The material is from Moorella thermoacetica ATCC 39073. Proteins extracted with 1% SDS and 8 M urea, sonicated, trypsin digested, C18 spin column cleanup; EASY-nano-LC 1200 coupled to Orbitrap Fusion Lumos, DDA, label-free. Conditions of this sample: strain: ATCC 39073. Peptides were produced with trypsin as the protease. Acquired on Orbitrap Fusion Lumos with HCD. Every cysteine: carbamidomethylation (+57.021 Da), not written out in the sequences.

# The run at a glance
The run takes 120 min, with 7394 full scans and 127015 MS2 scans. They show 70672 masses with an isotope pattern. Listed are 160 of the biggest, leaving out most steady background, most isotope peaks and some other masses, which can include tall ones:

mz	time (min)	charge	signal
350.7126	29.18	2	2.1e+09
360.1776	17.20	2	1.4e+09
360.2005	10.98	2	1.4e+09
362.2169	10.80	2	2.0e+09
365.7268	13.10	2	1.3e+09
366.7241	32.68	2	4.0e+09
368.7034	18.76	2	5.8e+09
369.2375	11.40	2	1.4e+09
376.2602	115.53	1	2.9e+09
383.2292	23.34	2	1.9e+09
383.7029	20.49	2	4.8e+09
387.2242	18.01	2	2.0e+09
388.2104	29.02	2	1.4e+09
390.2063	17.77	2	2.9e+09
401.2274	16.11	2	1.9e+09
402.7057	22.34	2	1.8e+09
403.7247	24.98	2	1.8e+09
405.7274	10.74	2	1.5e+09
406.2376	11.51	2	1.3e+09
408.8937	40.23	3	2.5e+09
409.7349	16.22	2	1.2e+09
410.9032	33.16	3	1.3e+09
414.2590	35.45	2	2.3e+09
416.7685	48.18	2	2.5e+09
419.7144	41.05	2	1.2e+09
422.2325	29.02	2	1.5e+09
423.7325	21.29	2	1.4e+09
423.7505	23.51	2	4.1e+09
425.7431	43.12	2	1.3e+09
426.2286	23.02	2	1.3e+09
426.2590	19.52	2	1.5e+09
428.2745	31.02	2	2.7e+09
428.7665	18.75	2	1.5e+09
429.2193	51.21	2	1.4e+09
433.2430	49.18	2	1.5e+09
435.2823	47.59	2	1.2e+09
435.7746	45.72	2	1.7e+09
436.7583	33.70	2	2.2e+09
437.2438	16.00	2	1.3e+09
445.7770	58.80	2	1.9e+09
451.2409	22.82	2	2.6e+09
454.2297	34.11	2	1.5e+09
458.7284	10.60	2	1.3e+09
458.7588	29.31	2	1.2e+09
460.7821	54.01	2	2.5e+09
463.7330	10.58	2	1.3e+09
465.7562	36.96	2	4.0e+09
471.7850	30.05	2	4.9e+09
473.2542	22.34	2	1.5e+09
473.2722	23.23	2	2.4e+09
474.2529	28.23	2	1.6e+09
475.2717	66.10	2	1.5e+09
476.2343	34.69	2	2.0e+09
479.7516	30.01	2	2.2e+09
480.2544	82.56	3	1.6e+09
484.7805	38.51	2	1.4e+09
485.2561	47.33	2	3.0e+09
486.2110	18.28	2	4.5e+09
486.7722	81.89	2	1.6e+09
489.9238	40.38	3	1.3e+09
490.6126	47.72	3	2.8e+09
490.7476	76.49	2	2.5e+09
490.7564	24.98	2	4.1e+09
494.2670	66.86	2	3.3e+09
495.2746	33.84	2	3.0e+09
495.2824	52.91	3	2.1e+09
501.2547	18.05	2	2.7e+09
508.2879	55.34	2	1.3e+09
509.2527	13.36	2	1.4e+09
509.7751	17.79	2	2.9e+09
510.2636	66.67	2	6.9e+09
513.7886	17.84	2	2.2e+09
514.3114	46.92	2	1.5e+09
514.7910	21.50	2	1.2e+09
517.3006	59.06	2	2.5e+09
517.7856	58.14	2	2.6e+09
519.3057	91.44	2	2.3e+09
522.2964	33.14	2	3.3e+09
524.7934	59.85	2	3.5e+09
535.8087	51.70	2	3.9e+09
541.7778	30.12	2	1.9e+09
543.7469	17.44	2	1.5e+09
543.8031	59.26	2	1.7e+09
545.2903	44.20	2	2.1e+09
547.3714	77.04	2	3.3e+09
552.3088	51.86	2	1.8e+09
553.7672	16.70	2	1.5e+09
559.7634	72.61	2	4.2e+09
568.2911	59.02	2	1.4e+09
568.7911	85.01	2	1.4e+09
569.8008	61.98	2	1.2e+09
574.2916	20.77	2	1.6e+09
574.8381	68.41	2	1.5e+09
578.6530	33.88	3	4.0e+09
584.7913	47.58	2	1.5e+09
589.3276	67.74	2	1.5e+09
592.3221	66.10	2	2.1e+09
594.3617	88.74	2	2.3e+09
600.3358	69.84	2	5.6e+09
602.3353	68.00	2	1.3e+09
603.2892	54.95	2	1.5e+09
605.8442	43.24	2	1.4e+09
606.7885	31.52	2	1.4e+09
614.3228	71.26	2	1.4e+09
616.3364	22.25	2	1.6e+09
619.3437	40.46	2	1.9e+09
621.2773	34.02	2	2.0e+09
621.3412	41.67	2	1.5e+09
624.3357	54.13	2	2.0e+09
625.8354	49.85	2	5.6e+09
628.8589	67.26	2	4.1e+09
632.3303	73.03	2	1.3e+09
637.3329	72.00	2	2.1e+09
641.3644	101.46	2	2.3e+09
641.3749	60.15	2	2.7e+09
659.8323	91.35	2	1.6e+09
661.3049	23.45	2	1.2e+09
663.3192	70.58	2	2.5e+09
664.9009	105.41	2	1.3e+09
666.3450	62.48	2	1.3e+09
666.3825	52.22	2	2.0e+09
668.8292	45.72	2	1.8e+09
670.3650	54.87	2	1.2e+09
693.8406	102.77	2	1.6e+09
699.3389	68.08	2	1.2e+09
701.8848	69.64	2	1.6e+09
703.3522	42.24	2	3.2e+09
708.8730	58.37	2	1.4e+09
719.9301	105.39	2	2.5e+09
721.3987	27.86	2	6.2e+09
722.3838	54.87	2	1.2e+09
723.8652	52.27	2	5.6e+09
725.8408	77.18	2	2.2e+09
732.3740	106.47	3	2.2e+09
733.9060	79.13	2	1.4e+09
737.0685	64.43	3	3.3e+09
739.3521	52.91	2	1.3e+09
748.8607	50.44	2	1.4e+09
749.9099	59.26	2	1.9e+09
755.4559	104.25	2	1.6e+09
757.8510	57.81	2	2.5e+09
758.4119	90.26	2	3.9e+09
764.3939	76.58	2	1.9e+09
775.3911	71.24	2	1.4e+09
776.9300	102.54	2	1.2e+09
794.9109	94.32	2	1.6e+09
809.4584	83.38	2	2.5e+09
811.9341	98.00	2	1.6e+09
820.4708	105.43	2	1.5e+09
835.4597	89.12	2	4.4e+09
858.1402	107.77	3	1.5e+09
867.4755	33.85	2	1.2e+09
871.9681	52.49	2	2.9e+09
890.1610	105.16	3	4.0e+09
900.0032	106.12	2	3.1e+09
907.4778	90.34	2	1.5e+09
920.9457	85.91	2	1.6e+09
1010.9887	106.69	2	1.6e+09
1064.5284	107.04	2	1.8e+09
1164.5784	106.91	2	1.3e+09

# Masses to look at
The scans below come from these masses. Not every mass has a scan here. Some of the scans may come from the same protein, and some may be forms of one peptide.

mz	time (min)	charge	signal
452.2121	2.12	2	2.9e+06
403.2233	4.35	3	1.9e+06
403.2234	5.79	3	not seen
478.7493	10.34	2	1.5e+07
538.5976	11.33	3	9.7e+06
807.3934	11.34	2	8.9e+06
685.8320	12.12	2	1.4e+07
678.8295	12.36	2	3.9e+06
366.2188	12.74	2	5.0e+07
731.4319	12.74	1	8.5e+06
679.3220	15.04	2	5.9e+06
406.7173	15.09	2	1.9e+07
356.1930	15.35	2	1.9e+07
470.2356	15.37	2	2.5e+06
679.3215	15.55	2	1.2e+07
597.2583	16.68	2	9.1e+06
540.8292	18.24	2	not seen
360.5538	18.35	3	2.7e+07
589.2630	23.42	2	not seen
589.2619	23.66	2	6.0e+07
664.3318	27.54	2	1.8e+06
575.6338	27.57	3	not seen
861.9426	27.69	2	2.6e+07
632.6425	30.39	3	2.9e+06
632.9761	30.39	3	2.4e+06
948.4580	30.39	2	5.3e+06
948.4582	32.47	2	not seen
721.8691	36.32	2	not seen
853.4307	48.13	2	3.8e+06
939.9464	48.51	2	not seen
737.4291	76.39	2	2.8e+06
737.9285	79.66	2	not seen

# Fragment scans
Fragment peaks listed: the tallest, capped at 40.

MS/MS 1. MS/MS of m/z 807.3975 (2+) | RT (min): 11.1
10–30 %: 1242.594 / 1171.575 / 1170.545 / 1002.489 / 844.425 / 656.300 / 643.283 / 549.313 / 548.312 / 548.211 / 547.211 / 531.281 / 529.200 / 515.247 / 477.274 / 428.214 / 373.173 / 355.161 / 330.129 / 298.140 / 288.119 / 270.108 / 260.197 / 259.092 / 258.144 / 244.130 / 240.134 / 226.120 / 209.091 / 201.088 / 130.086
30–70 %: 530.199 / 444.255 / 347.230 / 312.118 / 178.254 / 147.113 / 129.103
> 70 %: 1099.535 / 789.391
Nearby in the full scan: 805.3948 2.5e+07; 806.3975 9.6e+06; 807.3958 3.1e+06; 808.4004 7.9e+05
Match: DKEAAPSAGQQSPAEK - 90%
From: Translation initiation factor IF-2 (infB, Q2RJM5)
Annotation:
147.113: y1
531.281: y5
844.425: y8
1002.489: y10
1099.535: y11
244.130: b2
373.173: b3
515.247: b5
1170.545: b12
129.103: y1-H2O
130.086: y1-NH3
258.144: y2-H2O
226.120: b2-H2O
355.161: b3-H2O
240.134: internal AAP
298.140: internal PAE

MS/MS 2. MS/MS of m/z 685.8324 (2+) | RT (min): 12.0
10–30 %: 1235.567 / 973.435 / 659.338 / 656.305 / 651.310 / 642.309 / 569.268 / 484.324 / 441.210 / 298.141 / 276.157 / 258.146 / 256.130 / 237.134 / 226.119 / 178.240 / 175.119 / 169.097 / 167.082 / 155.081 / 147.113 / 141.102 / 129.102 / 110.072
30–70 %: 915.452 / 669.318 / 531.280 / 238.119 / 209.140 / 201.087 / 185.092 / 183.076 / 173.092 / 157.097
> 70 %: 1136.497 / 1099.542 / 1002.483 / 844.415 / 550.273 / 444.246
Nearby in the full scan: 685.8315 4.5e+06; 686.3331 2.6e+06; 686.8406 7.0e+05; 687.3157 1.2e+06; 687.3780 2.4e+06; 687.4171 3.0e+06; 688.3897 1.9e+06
Compared with scan 1, this peptide measures about 243.13 Da lighter. Shared peaks include scan 1's y1, y5, y8, y10 and y11.
Match: EAAPSAGQQSPAEK - 99%
From: Translation initiation factor IF-2 (infB, Q2RJM5)
Annotation:
147.113: y1
276.157: y2
444.246: y4
531.280: y5
659.338: y6
844.415: y8
915.452: y9
1002.483: y10
1099.542: y11
550.273: y11++
201.087: b2
129.102: y1-H2O
258.146: y2-H2O
642.309: y6-NH3
183.076: b2-H2O
173.092: a2
141.102: internal AP-CO
157.097: internal PS-CO
167.082: internal PS-H2O
169.097: internal AP
185.092: internal PS
238.119: internal APS-H2O
256.130: internal APS
298.141: internal PAE
441.210: internal QQSP
569.268: internal PSAGQQ

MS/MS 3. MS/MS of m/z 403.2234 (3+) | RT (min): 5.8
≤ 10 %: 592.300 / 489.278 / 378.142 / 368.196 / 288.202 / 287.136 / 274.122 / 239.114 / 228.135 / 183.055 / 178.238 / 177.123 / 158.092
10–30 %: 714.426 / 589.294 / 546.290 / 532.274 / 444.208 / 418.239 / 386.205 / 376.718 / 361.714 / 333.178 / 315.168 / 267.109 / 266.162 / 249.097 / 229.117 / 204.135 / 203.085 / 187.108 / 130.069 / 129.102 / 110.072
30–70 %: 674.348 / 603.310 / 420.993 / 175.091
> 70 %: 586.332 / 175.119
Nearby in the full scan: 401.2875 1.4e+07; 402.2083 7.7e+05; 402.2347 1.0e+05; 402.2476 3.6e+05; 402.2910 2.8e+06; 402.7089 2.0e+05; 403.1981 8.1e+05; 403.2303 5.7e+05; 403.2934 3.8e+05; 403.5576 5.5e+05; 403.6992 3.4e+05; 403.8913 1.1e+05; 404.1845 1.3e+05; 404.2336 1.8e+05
Match: VQEHKPATAAR - 99%
From: Translation initiation factor IF-2 (infB, Q2RJM5)
Annotation:
175.119: y1
418.239: y4
489.278: y5
586.332: y6
714.426: y7
228.135: b2
158.092: y1-NH3
315.168: internal ATAA
110.072: imm. H

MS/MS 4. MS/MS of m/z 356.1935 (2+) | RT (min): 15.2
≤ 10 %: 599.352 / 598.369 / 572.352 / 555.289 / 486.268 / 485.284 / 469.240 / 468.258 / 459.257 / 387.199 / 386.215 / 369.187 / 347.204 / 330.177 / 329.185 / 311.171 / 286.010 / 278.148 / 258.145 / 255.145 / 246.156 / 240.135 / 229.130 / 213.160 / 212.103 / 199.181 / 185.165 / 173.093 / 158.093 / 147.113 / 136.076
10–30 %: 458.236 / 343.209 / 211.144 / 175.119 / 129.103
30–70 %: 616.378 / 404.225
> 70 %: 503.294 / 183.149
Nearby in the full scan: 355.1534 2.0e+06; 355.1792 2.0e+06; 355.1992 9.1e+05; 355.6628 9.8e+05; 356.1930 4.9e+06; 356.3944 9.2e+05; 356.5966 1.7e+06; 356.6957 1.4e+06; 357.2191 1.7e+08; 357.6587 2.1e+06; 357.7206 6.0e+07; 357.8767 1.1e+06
Match: GVPDAPR - 75%; alternatively another sequence or form - 25%
From: Translation initiation factor IF-2 (infB, Q2RJM5), if the peptide is right
Annotation:
175.119: y1
343.209: y3
458.236: y4
555.289: y5
278.148: y5++
158.093: y1-NH3
255.145: y2-NH3
129.103: a2

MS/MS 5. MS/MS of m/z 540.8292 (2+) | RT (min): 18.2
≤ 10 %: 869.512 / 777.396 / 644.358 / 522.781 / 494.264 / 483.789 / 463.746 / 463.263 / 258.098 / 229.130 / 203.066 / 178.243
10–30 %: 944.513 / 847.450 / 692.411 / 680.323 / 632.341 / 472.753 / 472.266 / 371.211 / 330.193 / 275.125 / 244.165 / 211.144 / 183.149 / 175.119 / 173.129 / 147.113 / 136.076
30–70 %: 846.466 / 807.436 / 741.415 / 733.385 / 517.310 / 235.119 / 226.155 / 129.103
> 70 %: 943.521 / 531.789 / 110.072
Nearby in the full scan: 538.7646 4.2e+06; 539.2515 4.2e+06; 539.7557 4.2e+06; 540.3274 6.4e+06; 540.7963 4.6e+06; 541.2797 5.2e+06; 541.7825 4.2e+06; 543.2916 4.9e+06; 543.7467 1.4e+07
Match: IPKPPEAVTK selected as M+1 - 99%
From: Translation initiation factor IF-2 (infB, Q2RJM5)
Annotation:
147.113: y1
644.358: y6
741.415: y7
371.211: y7++
869.512: y8
483.789: y9++
211.144: b2
129.103: y1-H2O
183.149: a2

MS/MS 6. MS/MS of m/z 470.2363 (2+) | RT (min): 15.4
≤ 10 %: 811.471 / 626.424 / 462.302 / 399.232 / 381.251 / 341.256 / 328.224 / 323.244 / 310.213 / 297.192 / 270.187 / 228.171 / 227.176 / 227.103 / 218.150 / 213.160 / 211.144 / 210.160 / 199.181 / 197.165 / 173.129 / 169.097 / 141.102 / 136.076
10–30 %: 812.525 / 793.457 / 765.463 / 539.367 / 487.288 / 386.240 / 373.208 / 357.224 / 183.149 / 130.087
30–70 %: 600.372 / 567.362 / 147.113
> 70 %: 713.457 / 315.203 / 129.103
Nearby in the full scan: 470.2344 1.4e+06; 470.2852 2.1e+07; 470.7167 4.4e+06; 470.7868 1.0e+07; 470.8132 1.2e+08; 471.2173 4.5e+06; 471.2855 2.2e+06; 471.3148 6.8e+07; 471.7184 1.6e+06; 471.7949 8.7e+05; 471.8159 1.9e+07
Match: [Gln->pyro-Glu]-QQPAATGQR - 60%; alternatively another sequence or form - 40%
From: Translation initiation factor IF-2 (infB, Q2RJM5), if the peptide is right
Annotation: none made
Apparently also in the isolation window: KVIITAPAK, 2+, precursor 470.81. Ions: y1 147.113, y2 218.150, b2 228.171, y3 315.203, b3 341.256, y4 386.240, y5 487.288, y6 600.372, b6 626.424, y7 713.457, y8 812.525

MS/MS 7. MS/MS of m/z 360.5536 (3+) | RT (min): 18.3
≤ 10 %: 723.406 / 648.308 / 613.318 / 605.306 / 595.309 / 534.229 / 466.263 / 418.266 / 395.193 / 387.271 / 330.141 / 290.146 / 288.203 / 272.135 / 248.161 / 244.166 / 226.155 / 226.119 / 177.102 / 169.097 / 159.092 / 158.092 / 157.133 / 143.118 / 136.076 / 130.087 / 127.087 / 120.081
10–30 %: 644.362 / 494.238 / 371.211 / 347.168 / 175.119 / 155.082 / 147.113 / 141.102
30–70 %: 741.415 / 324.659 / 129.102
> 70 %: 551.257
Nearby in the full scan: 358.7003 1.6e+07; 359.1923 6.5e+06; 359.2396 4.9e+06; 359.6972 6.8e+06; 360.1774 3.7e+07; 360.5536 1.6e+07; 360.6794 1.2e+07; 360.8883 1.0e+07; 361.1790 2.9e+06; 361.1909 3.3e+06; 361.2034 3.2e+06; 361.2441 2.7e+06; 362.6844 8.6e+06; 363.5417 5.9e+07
Match: IPKPPEAVTK - 99%
From: Translation initiation factor IF-2 (infB, Q2RJM5)
Annotation:
147.113: y1
248.161: y2
418.266: y4
644.362: y6
741.415: y7
371.211: y7++
129.102: y1-H2O
130.087: y1-NH3
723.406: y7-H2O
395.193: internal PPEA
595.309: internal PPEAVT
Apparently also in the isolation window: APGFGDR, 2+, precursor 360.18. Ions: b2 169.097, y1 175.119, b3 226.119, y2 290.146, y3 347.168, y4 494.238, y5 551.257, y6 648.308

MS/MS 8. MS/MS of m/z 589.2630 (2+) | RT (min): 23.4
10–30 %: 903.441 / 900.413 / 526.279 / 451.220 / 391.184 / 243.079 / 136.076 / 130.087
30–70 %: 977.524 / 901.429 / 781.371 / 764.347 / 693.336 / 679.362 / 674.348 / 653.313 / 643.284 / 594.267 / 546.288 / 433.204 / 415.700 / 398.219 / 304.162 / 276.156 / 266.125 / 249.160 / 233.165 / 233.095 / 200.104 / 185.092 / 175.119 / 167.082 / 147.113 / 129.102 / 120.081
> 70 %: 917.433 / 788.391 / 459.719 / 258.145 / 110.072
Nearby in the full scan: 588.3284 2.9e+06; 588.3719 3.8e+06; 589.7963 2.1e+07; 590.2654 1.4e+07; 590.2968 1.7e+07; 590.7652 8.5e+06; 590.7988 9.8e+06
Match: EMENQLEER - 99%
From: Translation initiation factor IF-2 (infB, Q2RJM5)
Annotation:
175.119: y1
304.162: y2
433.204: y3
546.288: y4
674.348: y5
788.391: y6
917.433: y7
900.413: y7-NH3
243.079: b2-H2O
233.095: a2
Apparently also in the isolation window: FLHQYVDEK, 2+, precursor 589.80. Ions: y1 147.113, y2 276.156, y3 391.184, b3 398.219, b4 526.279, y5 653.313, y6 781.371, b7 903.441

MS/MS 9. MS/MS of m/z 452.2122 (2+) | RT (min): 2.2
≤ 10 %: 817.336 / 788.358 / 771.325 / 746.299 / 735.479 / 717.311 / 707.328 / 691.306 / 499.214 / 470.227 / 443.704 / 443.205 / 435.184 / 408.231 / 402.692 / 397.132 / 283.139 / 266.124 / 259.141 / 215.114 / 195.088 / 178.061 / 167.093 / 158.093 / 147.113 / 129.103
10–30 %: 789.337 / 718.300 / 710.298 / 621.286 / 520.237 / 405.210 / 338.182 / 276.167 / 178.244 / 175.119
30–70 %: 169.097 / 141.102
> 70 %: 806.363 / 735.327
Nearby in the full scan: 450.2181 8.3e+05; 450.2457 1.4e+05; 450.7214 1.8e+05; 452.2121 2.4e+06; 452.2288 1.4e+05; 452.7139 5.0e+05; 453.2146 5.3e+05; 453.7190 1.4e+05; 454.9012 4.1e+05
Match: PANTDETR - 99%
From: Translation initiation factor IF-2 (infB, Q2RJM5)
Annotation:
175.119: y1
276.167: y2
405.210: y3
520.237: y4
621.286: y5
735.327: y6
806.363: y7
169.097: b2
283.139: b3
499.214: b5
158.093: y1-NH3
259.141: y2-NH3
717.311: y6-H2O
718.300: y6-NH3
788.358: y7-H2O
789.337: y7-NH3
141.102: a2
443.205: precursor-H2O++
443.704: precursor-NH3++

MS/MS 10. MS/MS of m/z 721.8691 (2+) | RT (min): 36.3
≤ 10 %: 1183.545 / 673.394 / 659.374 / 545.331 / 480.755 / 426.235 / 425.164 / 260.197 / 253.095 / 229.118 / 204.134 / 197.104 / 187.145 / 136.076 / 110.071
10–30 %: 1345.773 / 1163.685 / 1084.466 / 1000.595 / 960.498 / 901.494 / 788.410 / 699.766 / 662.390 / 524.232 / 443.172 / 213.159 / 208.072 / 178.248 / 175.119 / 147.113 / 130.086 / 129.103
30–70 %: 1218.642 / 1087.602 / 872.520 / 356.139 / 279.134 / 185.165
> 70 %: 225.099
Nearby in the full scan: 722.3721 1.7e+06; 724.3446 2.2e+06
Match: SHMSVLENGEVIK - 99%
From: Translation initiation factor IF-2 (infB, Q2RJM5)
Annotation:
147.113: y1
260.197: y2
545.331: y5
659.374: y6
788.410: y7
901.494: y8
1087.602: y10
1218.642: y11
225.099: b2
356.139: b3
443.172: b4
1084.466: b10
1183.545: b11
129.103: y1-H2O
130.086: y1-NH3
425.164: b4-H2O
524.232: b5-H2O
197.104: a2
185.165: internal VL-CO
213.159: internal VL
229.118: internal EV
110.071: imm. H

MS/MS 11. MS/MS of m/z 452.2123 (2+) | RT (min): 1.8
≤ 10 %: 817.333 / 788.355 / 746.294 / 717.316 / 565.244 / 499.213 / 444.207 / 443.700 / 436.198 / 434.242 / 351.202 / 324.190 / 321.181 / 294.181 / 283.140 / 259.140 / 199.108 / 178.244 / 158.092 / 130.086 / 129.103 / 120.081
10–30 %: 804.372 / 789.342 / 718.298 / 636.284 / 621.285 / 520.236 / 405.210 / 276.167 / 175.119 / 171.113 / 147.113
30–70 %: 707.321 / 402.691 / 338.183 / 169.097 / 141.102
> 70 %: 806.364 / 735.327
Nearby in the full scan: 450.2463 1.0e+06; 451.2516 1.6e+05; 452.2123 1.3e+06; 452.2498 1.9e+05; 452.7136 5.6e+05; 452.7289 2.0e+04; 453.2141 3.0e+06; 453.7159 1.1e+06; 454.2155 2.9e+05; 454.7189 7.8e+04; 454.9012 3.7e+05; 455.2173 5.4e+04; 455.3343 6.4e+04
The same precursor as scan 9 and at about the same time. The peaks in common include that scan's b5, y1, y2, y3, y4, y5, y6 and y7.
Match: PANTDETR - 99%
From: Translation initiation factor IF-2 (infB, Q2RJM5)
Annotation:
175.119: y1
276.167: y2
405.210: y3
520.236: y4
621.285: y5
735.327: y6
806.364: y7
169.097: b2
283.140: b3
499.213: b5
158.092: y1-NH3
259.140: y2-NH3
717.316: y6-H2O
718.298: y6-NH3
788.355: y7-H2O
789.342: y7-NH3
141.102: a2
443.700: precursor-NH3++

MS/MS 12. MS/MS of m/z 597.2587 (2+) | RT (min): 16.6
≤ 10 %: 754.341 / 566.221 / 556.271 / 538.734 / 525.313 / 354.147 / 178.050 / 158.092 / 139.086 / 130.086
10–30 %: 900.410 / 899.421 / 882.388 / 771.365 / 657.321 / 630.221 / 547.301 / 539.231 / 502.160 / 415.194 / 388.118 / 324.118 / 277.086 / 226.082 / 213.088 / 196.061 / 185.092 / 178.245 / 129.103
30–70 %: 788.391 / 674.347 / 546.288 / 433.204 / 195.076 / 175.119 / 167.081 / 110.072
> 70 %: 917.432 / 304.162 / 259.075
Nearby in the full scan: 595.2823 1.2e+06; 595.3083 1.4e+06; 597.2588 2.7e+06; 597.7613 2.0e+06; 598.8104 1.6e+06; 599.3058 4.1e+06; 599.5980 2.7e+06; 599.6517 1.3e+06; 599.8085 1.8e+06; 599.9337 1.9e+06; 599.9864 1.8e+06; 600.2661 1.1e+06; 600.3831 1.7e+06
Against scan 8, this peptide measures about 15.99 Da heavier. Shared peaks include that scan's y1, y2, y3, y4, y5, y6 and y7.
Match: EM[Oxidation]ENQLEER - 99%
From: Translation initiation factor IF-2 (infB, Q2RJM5)
Annotation:
175.119: y1
304.162: y2
433.204: y3
546.288: y4
674.347: y5
788.391: y6
917.432: y7
277.086: b2
158.092: y1-NH3
415.194: y3-H2O
657.321: y5-NH3
771.365: y6-NH3
899.421: y7-H2O
900.410: y7-NH3
213.088: b2-CH4SO
259.075: b2-H2O
388.118: b3-H2O
502.160: b4-H2O
630.221: b5-H2O

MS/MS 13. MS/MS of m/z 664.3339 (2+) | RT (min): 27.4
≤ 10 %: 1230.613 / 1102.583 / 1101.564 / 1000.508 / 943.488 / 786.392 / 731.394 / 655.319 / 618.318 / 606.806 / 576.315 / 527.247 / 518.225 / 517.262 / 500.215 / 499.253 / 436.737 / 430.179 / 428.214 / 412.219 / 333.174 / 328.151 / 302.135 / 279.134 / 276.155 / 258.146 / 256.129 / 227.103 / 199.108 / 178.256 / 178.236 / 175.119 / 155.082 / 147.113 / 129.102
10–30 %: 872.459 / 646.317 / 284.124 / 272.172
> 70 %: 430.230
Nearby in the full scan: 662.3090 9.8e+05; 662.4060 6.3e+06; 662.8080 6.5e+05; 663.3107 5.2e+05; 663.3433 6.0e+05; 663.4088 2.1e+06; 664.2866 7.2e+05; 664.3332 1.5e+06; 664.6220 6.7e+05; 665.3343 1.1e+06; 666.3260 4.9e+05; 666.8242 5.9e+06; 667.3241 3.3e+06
Match: PETGAPAQATGATR - 99%
From: Translation initiation factor IF-2 (infB, Q2RJM5)
Annotation:
175.119: y1
576.315: y6
872.459: y9
436.737: y9++
943.488: y10
1000.508: y11
1101.564: y12
1230.613: y13
227.103: b2
328.151: b3
428.214: y9-NH3++
606.806: y13-H2O++
199.108: a2
655.319: precursor-H2O++

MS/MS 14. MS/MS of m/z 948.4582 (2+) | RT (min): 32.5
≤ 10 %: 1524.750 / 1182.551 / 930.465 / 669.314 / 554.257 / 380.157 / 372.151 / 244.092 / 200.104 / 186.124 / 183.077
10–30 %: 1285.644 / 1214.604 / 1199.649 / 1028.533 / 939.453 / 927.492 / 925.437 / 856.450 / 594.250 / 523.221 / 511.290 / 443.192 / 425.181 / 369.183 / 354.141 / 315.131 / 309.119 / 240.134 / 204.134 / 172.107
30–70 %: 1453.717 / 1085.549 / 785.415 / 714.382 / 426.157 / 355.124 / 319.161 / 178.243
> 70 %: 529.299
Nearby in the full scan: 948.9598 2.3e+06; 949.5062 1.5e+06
Match: QAGDAPAAEGTAAAGQPLDGK - 99%
From: Translation initiation factor IF-2 (infB, Q2RJM5)
Annotation:
204.134: y2
319.161: y3
529.299: y5
714.382: y7
785.415: y8
856.450: y9
927.492: y10
1028.533: y11
1085.549: y12
1214.604: y13
1285.644: y14
1453.717: y16
1524.750: y17
200.104: b2
372.151: b4
443.192: b5
1182.551: b14
186.124: y2-H2O
511.290: y5-H2O
183.077: b2-NH3
354.141: b4-H2O
355.124: b4-NH3
425.181: b5-H2O
426.157: b5-NH3
523.221: b6-NH3
594.250: b7-NH3
172.107: a2
939.453: precursor-H2O++
240.134: internal APA
244.092: internal AGD
315.131: internal AGDA

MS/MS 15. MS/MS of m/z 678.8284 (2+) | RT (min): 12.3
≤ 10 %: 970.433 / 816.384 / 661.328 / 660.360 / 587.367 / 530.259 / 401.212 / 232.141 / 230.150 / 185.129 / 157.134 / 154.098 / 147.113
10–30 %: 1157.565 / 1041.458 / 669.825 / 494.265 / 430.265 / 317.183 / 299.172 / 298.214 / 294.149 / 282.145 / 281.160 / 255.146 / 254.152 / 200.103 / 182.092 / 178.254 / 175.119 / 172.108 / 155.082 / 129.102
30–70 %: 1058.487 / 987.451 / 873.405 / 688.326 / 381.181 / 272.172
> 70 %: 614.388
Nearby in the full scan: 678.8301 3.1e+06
Match: QAVANGQGTEEPR - 99%
From: Translation initiation factor IF-2 (infB, Q2RJM5)
Annotation:
175.119: y1
272.172: y2
401.212: y3
530.259: y4
688.326: y6
816.384: y7
873.405: y8
987.451: y9
1058.487: y10
1157.565: y11
200.103: b2
299.172: b3
255.146: y2-NH3
1041.458: y10-NH3
182.092: b2-H2O
281.160: b3-H2O
282.145: b3-NH3
172.108: a2
669.825: precursor-H2O++

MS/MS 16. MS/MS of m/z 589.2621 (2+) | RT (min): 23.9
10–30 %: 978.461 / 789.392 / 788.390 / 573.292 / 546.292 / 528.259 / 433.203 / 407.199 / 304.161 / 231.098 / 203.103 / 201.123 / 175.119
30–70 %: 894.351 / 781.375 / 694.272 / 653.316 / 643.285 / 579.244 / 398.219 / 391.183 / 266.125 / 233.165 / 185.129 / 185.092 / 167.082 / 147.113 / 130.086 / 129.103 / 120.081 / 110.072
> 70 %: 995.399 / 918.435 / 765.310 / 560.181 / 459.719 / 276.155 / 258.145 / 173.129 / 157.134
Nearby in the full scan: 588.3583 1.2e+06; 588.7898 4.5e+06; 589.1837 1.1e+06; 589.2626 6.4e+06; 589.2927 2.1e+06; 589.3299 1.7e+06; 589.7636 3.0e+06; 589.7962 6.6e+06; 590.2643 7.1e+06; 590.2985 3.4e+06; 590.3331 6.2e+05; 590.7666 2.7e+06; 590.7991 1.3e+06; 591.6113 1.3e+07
The same precursor as scan 8 and at about the same time. Shared peaks include that scan's y1, y2, y3, y4 and y6.
Match: EMENQLEER - 90%
From: Translation initiation factor IF-2 (infB, Q2RJM5)
Annotation:
175.119: y1
304.161: y2
433.203: y3
546.292: y4
788.390: y6
Apparently also in the isolation window: FLHQYVDEK, 2+, precursor 589.80. Ions: y1 147.113, y2 276.155, y3 391.183, b3 398.219, y5 653.316, y6 781.375, y7 918.435

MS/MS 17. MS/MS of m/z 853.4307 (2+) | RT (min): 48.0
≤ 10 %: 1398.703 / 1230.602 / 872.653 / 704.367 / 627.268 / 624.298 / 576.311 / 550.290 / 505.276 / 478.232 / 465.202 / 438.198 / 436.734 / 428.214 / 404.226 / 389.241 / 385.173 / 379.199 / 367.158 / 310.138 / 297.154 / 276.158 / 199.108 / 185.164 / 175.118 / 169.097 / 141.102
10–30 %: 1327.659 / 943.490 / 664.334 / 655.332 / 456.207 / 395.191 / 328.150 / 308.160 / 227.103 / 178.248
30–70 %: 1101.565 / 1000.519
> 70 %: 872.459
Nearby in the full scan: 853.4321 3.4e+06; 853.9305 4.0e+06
Compared with scan 13, the neutral mass is about 378.19 Da heavier. Shared peaks include that scan's y1, y6, y9, y9++, y10, y11, y12 and y13.
Match: [Gln->pyro-Glu]-QVPAPETGAPAQATGATR - 99%
From: Translation initiation factor IF-2 (infB, Q2RJM5)
Annotation:
175.118: y1
404.226: y4
505.276: y5
576.311: y6
704.367: y7
872.459: y9
436.734: y9++
943.490: y10
1000.519: y11
1101.565: y12
1230.602: y13
1327.659: y14
664.334: y14++
1398.703: y15
308.160: b3
379.199: b4
428.214: y9-NH3++
655.332: y14-H2O++
141.102: internal PA-CO
169.097: internal PA
199.108: internal PE-CO
227.103: internal PE
297.154: internal PAQ
310.138: internal PET-H2O
328.150: internal PET
385.173: internal PETG
395.191: internal PAPE
456.207: internal PETGA

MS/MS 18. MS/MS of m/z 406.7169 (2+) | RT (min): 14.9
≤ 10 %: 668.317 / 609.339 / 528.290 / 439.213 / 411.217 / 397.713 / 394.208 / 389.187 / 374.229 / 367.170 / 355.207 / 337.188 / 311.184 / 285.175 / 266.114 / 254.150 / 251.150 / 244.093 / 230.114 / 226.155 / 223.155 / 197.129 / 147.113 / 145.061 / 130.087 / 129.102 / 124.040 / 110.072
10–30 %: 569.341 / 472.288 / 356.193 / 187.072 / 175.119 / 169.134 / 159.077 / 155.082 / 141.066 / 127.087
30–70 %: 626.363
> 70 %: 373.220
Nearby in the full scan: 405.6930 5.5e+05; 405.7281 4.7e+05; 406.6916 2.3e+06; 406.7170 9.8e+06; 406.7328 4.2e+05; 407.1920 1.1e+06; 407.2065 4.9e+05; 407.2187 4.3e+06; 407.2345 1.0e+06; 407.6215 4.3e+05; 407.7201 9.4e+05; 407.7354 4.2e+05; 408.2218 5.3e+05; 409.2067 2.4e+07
Match: GEGPVPTR - 99%
From: Translation initiation factor IF-2 (infB, Q2RJM5)
Annotation:
175.119: y1
373.220: y3
472.288: y4
569.341: y5
285.175: y5++
626.363: y6
187.072: b2
244.093: b3
355.207: y3-H2O
356.193: y3-NH3
609.339: y6-NH3
159.077: a2
397.713: precursor-H2O++
127.087: internal GP-CO
155.082: internal GP
169.134: internal PV-CO
197.129: internal PV
254.150: internal GPV

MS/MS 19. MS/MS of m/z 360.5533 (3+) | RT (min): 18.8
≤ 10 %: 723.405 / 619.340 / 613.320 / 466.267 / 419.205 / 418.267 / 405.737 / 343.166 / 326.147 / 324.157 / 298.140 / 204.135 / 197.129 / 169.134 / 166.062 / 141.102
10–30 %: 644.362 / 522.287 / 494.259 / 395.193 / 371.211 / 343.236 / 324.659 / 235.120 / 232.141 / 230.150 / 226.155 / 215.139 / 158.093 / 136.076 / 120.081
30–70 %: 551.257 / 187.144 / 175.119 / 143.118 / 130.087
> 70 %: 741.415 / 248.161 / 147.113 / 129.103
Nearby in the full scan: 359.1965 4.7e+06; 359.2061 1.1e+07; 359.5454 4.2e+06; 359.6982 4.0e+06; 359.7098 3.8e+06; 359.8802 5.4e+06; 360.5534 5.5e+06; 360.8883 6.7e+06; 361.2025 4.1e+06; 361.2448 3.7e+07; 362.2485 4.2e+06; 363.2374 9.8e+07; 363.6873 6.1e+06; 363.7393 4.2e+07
Same precursor as scan 7 and at about the same time. The peaks in common include scan 7's y1, y2, y4, y6, y7 and y7++.
Match: IPKPPEAVTK - 99%
From: Translation initiation factor IF-2 (infB, Q2RJM5)
Annotation:
147.113: y1
248.161: y2
418.267: y4
644.362: y6
741.415: y7
371.211: y7++
129.103: y1-H2O
130.087: y1-NH3
230.150: y2-H2O
723.405: y7-H2O
226.155: internal PK
298.140: internal PEA
324.157: internal PPE
395.193: internal PPEA
494.259: internal PPEAV

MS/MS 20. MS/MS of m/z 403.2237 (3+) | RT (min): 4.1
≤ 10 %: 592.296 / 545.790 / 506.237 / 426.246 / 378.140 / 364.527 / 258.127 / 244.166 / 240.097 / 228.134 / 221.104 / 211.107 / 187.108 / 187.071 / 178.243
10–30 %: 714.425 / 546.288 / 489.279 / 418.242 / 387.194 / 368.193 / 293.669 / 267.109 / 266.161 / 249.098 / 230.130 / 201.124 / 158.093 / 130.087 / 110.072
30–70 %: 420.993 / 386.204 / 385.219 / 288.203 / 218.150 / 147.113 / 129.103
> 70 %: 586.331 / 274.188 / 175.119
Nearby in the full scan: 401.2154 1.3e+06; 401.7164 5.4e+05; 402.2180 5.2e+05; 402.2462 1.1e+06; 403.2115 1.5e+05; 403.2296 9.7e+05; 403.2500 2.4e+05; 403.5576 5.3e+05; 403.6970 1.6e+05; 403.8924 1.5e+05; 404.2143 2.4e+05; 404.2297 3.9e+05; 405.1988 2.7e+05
Same precursor as scan 3, but 2 min earlier. Shared peaks include scan 3's b2, y1, y4, y5, y6 and y7.
Match: VQEHKPATAAR - 99%
From: Translation initiation factor IF-2 (infB, Q2RJM5)
Annotation:
175.119: y1
418.242: y4
489.279: y5
586.331: y6
293.669: y6++
714.425: y7
426.246: y8++
228.134: b2
158.093: y1-NH3
545.790: y10-H2O++
546.288: y10-NH3++
211.107: b2-NH3
110.072: imm. H

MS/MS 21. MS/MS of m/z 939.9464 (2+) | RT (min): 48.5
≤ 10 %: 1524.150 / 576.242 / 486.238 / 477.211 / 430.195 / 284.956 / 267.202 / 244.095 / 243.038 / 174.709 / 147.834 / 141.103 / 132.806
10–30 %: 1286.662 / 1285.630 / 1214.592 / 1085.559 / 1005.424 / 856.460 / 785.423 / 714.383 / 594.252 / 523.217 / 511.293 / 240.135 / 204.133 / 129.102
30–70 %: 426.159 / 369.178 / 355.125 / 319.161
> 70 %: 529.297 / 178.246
Against scan 14, the neutral mass is about 17.02 Da lighter. Shared peaks include scan 14's y3, y5, y7, y8, y9, y12, y13 and y14. Shifted by that mass: scan 14's b4 to 355.125, b5 to 426.159.
Match: [Gln->pyro-Glu]-QAGDAPAAEGTAAAGQPLDGK - 99%
From: Translation initiation factor IF-2 (infB, Q2RJM5)
Annotation:
204.133: y2
319.161: y3
529.297: y5
714.383: y7
785.423: y8
856.460: y9
1085.559: y12
1214.592: y13
1285.630: y14
355.125: b4
426.159: b5
523.217: b6
594.252: b7
129.102: y1-H2O
511.293: y5-H2O
576.242: b7-H2O
1005.424: b12-H2O
240.135: internal APA
244.095: internal AGD
369.178: internal PAAE

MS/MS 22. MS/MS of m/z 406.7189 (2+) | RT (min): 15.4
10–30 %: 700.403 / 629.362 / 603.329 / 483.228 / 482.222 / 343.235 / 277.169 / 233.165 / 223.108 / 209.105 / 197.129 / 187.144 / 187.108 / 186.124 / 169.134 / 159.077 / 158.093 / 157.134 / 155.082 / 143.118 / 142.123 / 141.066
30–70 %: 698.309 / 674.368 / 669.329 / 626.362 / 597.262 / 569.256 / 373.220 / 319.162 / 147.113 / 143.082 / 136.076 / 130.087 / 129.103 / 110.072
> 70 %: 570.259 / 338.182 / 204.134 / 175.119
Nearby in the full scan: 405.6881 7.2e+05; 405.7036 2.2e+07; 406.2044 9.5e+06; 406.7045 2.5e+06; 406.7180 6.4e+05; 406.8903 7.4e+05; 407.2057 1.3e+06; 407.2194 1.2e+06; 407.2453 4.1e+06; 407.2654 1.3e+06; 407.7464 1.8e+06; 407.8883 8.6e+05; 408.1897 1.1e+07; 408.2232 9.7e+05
The same precursor as scan 18 and at about the same time. Recurring here: that scan's y1, y3 and y6.
Match: GEGPVPTR - 90%
From: Translation initiation factor IF-2 (infB, Q2RJM5)
Annotation:
175.119: y1
373.220: y3
626.362: y6
158.093: y1-NH3
159.077: a2

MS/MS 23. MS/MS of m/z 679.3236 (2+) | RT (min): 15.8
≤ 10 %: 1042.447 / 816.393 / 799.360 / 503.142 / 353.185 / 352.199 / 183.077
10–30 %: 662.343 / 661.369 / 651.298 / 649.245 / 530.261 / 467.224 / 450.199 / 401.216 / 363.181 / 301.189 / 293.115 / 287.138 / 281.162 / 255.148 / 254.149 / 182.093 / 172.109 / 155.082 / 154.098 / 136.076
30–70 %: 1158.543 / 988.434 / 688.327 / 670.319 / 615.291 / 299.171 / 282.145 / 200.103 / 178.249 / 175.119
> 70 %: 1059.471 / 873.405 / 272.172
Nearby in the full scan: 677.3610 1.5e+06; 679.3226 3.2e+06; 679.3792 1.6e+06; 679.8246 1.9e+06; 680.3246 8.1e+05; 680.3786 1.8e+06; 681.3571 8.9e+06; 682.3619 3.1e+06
Compared with scan 15, the neutral mass is about 0.99 Da heavier. Shared peaks include scan 15's b3, y1, y2, y3, y4, y6, y7 and y8. Shifted by that mass: scan 15's y9 to 988.434, y10 to 1059.471, y11 to 1158.543.
Match: QAVAN[Deamidated]GQGTEEPR - 99%
From: Translation initiation factor IF-2 (infB, Q2RJM5)
Annotation:
175.119: y1
272.172: y2
401.216: y3
530.261: y4
688.327: y6
816.393: y7
873.405: y8
988.434: y9
1059.471: y10
1158.543: y11
615.291: y12++
200.103: b2
299.171: b3
670.319: b7
255.148: y2-NH3
799.360: y7-NH3
1042.447: y10-NH3
182.093: b2-H2O
183.077: b2-NH3
281.162: b3-H2O
282.145: b3-NH3
352.199: b4-H2O
353.185: b4-NH3
467.224: b5-H2O
172.109: a2
287.138: internal QGT

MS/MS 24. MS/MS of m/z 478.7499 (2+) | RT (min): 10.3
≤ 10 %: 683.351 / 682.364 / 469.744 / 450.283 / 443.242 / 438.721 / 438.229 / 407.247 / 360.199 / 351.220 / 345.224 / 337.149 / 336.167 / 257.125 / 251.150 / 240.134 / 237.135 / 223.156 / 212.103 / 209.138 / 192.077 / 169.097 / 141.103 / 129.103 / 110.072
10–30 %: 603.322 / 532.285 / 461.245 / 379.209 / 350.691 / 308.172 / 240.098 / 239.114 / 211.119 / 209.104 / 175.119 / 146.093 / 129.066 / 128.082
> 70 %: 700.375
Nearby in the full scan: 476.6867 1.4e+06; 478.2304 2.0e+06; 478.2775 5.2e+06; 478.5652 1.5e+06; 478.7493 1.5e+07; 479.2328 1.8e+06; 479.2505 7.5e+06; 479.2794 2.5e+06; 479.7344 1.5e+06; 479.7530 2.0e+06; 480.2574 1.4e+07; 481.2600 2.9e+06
Match: QQPAATGQR - 99%
From: Translation initiation factor IF-2 (infB, Q2RJM5)
Annotation:
175.119: y1
360.199: y3
461.245: y4
532.285: y5
603.322: y6
700.375: y7
350.691: y7++
257.125: b2
682.364: y7-H2O
683.351: y7-NH3
239.114: b2-H2O
240.098: b2-NH3
336.167: b3-H2O
337.149: b3-NH3
469.744: precursor-H2O++
141.103: internal PA-CO
169.097: internal PA
240.134: internal PAA

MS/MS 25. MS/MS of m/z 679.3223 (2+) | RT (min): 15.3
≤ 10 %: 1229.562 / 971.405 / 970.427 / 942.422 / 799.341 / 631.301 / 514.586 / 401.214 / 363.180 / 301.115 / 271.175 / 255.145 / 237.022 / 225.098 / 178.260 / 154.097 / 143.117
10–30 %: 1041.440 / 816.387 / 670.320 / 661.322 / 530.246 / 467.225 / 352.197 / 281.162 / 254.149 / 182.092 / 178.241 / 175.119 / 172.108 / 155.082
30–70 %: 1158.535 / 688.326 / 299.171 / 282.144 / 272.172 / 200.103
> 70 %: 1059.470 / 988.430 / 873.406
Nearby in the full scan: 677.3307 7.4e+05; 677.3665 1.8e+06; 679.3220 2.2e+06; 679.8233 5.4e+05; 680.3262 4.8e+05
Same precursor as scan 23 and at about the same time. The peaks in common include that scan's y2, y3, y6, y7, y8, y9, y10 and y11.
Match: QAVAN[Deamidated]GQGTEEPR - 99%
From: Translation initiation factor IF-2 (infB, Q2RJM5)
Annotation:
175.119: y1
272.172: y2
401.214: y3
631.301: y5
688.326: y6
816.387: y7
873.406: y8
988.430: y9
1059.470: y10
1158.535: y11
200.103: b2
299.171: b3
670.320: b7
255.145: y2-NH3
970.427: y9-H2O
971.405: y9-NH3
182.092: b2-H2O
281.162: b3-H2O
282.144: b3-NH3
352.197: b4-H2O
467.225: b5-H2O
172.108: a2
271.175: a3
301.115: internal N[Deamidated]GQ

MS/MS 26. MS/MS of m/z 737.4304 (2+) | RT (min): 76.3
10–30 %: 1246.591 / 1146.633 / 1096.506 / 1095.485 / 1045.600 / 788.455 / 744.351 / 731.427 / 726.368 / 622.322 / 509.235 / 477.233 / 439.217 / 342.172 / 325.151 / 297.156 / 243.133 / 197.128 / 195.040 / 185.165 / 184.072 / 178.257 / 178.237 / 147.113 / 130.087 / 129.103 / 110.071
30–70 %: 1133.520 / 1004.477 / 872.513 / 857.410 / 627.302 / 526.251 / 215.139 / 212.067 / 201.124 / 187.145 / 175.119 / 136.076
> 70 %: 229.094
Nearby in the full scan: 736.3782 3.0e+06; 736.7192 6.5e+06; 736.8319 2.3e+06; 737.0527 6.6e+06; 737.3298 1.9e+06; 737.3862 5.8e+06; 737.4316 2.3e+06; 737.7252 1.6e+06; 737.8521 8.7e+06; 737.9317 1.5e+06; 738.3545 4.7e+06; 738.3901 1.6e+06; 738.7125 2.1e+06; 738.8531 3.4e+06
Match: ITLTGSITVQELAK - 90%
From: Translation initiation factor IF-2 (infB, Q2RJM5)
Annotation:
147.113: y1
788.455: y7
1045.600: y10
1146.633: y11
215.139: b2
129.103: y1-H2O
130.087: y1-NH3
201.124: y2-NH3
197.128: b2-H2O
187.145: a2
Apparently also in the isolation window: NNIEFMVTSYEK, 2+, precursor 737.85. Ions: b2 229.094, y3 439.217, y4 526.251, y5 627.302, y6 726.368, y7 857.410, y8 1004.477, y9 1133.520

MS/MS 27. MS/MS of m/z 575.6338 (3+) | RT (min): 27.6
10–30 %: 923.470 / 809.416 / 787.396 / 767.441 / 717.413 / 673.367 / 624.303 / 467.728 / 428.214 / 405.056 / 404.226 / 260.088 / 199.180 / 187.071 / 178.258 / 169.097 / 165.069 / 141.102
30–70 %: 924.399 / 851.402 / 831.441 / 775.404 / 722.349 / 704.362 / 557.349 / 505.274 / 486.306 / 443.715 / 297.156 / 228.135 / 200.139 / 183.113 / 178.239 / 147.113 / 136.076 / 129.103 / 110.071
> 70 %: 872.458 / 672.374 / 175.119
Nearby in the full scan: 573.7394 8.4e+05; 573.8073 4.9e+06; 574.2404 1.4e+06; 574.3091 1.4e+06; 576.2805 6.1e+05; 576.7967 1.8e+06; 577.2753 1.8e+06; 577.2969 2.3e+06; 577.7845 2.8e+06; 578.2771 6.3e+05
Match: QVPAPETGAPAQATGATR selected as M+2 - 90%
From: Translation initiation factor IF-2 (infB, Q2RJM5)
Annotation:
175.119: y1
404.226: y4
505.274: y5
704.362: y7
775.404: y8
872.458: y9
228.135: b2
200.139: a2
297.156: internal PAQ

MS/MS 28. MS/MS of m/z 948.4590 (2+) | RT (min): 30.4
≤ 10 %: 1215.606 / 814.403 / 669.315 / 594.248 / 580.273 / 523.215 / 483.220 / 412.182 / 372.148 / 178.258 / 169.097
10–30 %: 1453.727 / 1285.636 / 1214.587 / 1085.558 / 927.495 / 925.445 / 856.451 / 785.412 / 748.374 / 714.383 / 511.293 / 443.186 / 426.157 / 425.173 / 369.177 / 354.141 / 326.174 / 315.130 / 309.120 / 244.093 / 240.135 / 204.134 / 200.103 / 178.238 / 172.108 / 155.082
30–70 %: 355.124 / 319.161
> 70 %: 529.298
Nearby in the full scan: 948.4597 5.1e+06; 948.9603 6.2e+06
The same precursor as scan 14, but 2 min earlier. Recurring here: scan 14's y7, y8, y9, y10, y12, y13, y14 and y16.
Match: QAGDAPAAEGTAAAGQPLDGK - 99%
From: Translation initiation factor IF-2 (infB, Q2RJM5)
Annotation:
204.134: y2
319.161: y3
529.298: y5
714.383: y7
785.412: y8
856.451: y9
927.495: y10
1085.558: y12
1214.587: y13
1285.636: y14
1453.727: y16
200.103: b2
372.148: b4
443.186: b5
511.293: y5-H2O
354.141: b4-H2O
355.124: b4-NH3
425.173: b5-H2O
426.157: b5-NH3
523.215: b6-NH3
594.248: b7-NH3
172.108: a2
169.097: internal AP
240.135: internal APA
244.093: internal AGD
315.130: internal AGDA
326.174: internal PLD
369.177: internal PAAE

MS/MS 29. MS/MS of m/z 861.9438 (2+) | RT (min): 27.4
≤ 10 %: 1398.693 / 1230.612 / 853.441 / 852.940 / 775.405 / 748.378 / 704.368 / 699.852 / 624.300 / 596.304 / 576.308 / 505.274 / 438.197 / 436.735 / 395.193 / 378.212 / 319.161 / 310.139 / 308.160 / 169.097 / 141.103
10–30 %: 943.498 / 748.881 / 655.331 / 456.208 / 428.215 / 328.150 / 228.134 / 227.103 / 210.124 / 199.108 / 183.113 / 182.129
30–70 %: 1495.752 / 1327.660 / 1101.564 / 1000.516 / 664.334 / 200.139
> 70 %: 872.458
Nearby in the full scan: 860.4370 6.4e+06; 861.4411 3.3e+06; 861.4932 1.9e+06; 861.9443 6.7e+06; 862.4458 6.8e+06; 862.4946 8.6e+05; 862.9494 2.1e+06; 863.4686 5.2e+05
Against scan 17, this peptide measures about 17.03 Da heavier. Shared peaks include that scan's y9++, y10, y11, y12, y13, y14, y14++ and y15.
Match: QVPAPETGAPAQATGATR - 99%
From: Translation initiation factor IF-2 (infB, Q2RJM5)
Annotation:
505.274: y5
576.308: y6
704.368: y7
775.405: y8
872.458: y9
436.735: y9++
943.498: y10
1000.516: y11
1101.564: y12
1230.612: y13
1327.660: y14
664.334: y14++
1398.693: y15
699.852: y15++
1495.752: y16
748.378: y16++
228.134: b2
428.215: y9-NH3++
655.331: y14-H2O++
210.124: b2-H2O
308.160: b3-NH3
378.212: b4-H2O
200.139: a2
852.940: precursor-H2O++
141.103: internal PA-CO
169.097: internal PA
199.108: internal PE-CO
227.103: internal PE
310.139: internal PET-H2O
328.150: internal PET
395.193: internal PAPE
456.208: internal PETGA
748.881: y16++ 13C
853.441: precursor-H2O++ 13C

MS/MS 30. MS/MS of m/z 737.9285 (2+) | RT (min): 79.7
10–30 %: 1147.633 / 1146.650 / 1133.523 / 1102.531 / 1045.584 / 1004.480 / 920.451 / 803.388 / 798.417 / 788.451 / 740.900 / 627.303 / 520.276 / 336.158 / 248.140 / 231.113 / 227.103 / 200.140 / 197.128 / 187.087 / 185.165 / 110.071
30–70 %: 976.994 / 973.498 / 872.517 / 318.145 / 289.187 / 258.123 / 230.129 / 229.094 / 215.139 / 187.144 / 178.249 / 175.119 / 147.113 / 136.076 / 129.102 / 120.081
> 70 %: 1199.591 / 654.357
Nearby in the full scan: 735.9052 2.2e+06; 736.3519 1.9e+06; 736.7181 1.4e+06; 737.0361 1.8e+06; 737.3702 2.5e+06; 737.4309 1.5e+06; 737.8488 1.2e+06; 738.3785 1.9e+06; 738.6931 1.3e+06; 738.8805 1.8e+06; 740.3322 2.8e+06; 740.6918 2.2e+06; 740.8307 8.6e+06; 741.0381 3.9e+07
Match: ITLTGSITVQELAK selected as M+1 - 85%; alternatively another sequence or form - 15%
From: Translation initiation factor IF-2 (infB, Q2RJM5)
Annotation:
147.113: y1
788.451: y7
1045.584: y10
1146.650: y11
215.139: b2
129.102: y1-H2O
200.140: y2-H2O
197.128: b2-H2O
187.144: a2

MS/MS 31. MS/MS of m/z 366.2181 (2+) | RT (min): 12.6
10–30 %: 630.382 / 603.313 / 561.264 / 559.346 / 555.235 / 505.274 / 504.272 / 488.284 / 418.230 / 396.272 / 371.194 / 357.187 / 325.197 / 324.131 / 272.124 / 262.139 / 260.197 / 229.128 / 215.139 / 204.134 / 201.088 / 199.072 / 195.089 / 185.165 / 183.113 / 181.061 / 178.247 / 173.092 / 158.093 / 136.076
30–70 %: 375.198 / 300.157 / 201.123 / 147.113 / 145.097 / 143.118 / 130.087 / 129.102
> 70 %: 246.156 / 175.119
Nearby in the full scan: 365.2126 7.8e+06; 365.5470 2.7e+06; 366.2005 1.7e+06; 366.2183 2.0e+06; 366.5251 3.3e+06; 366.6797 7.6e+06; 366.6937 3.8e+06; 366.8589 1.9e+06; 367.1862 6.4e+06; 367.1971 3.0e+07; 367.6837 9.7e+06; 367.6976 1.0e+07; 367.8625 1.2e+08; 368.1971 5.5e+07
Match: TAAEVIK - 98%
From: Translation initiation factor IF-2 (infB, Q2RJM5)
Annotation:
147.113: y1
260.197: y2
559.346: y5
630.382: y6
173.092: b2
129.102: y1-H2O
130.087: y1-NH3
145.097: a2
272.124: internal AAE
300.157: internal AEV
371.194: internal AAEV

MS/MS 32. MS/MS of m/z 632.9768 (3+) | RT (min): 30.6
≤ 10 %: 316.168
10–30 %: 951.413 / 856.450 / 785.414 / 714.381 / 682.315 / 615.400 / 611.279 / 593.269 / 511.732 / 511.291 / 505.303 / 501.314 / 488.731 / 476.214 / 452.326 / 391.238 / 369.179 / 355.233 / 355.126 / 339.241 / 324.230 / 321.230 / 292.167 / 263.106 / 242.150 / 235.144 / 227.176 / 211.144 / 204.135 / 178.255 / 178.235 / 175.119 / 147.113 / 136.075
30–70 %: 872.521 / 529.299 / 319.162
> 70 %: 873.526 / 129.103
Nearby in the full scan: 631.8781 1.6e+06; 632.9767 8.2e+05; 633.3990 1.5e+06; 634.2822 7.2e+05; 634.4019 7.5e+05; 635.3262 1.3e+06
Match: QAGDAPAAEGTAAAGQPLDGK selected as M+1 - 90%
From: Translation initiation factor IF-2 (infB, Q2RJM5)
Annotation:
147.113: y1
204.135: y2
319.162: y3
529.299: y5
714.381: y7
785.414: y8
856.450: y9
611.279: b7
682.315: b8
129.103: y1-H2O
511.291: y5-H2O
355.126: b4-NH3
593.269: b7-H2O
951.413: b11-H2O
369.179: internal PAAE

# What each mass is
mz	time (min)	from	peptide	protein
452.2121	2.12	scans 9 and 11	PANTDETR	infB
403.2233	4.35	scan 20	VQEHKPATAAR	infB
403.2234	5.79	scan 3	VQEHKPATAAR	infB
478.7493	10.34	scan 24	QQPAATGQR	infB
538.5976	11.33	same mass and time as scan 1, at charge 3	DKEAAPSAGQQSPAEK	infB
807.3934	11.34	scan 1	DKEAAPSAGQQSPAEK	infB
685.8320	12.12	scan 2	EAAPSAGQQSPAEK	infB
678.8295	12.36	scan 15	QAVANGQGTEEPR	infB
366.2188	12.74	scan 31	TAAEVIK	infB
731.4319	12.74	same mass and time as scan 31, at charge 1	TAAEVIK	infB
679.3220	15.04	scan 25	QAVAN[Deamidated]GQGTEEPR	infB
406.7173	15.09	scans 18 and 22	GEGPVPTR	infB
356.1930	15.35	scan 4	GVPDAPR (uncertain)	infB, if the peptide is right
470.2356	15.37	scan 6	[Gln->pyro-Glu]-QQPAATGQR (uncertain)	infB, if the peptide is right
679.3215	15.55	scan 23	QAVAN[Deamidated]GQGTEEPR	infB
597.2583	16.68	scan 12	EM[Oxidation]ENQLEER	infB
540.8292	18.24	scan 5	IPKPPEAVTK selected as M+1	infB
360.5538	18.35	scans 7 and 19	IPKPPEAVTK	infB
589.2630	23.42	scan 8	EMENQLEER	infB
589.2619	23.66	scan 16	EMENQLEER	infB
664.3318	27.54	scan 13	PETGAPAQATGATR	infB
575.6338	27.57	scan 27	QVPAPETGAPAQATGATR selected as M+2	infB
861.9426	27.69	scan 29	QVPAPETGAPAQATGATR	infB
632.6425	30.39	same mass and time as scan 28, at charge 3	QAGDAPAAEGTAAAGQPLDGK	infB
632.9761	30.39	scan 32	QAGDAPAAEGTAAAGQPLDGK selected as M+1	infB
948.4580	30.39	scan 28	QAGDAPAAEGTAAAGQPLDGK	infB
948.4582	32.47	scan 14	QAGDAPAAEGTAAAGQPLDGK	infB
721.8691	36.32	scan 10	SHMSVLENGEVIK	infB
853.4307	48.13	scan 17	[Gln->pyro-Glu]-QVPAPETGAPAQATGATR	infB
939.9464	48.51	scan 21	[Gln->pyro-Glu]-QAGDAPAAEGTAAAGQPLDGK	infB
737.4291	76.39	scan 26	ITLTGSITVQELAK	infB
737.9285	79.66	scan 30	ITLTGSITVQELAK selected as M+1	infB

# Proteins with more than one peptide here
- Scans 1, 2, 3, 5, 7, 8, 9, 10, 11, 12, 13, 14, 15, 16, 17, 18, 19, 20, 21, 22, 23, 24, 25, 26, 27, 28, 29, 30, 31 and 32: 15 peptides of Translation initiation factor IF-2 (infB, Q2RJM5). These scans cover residues 33-45, 71-78, 93-110, 119-158, 162-183, 228-243, 256-265, 293-301, 325-338 and 343-349 of its 903 residues. Scans 4 and 6 may belong here too.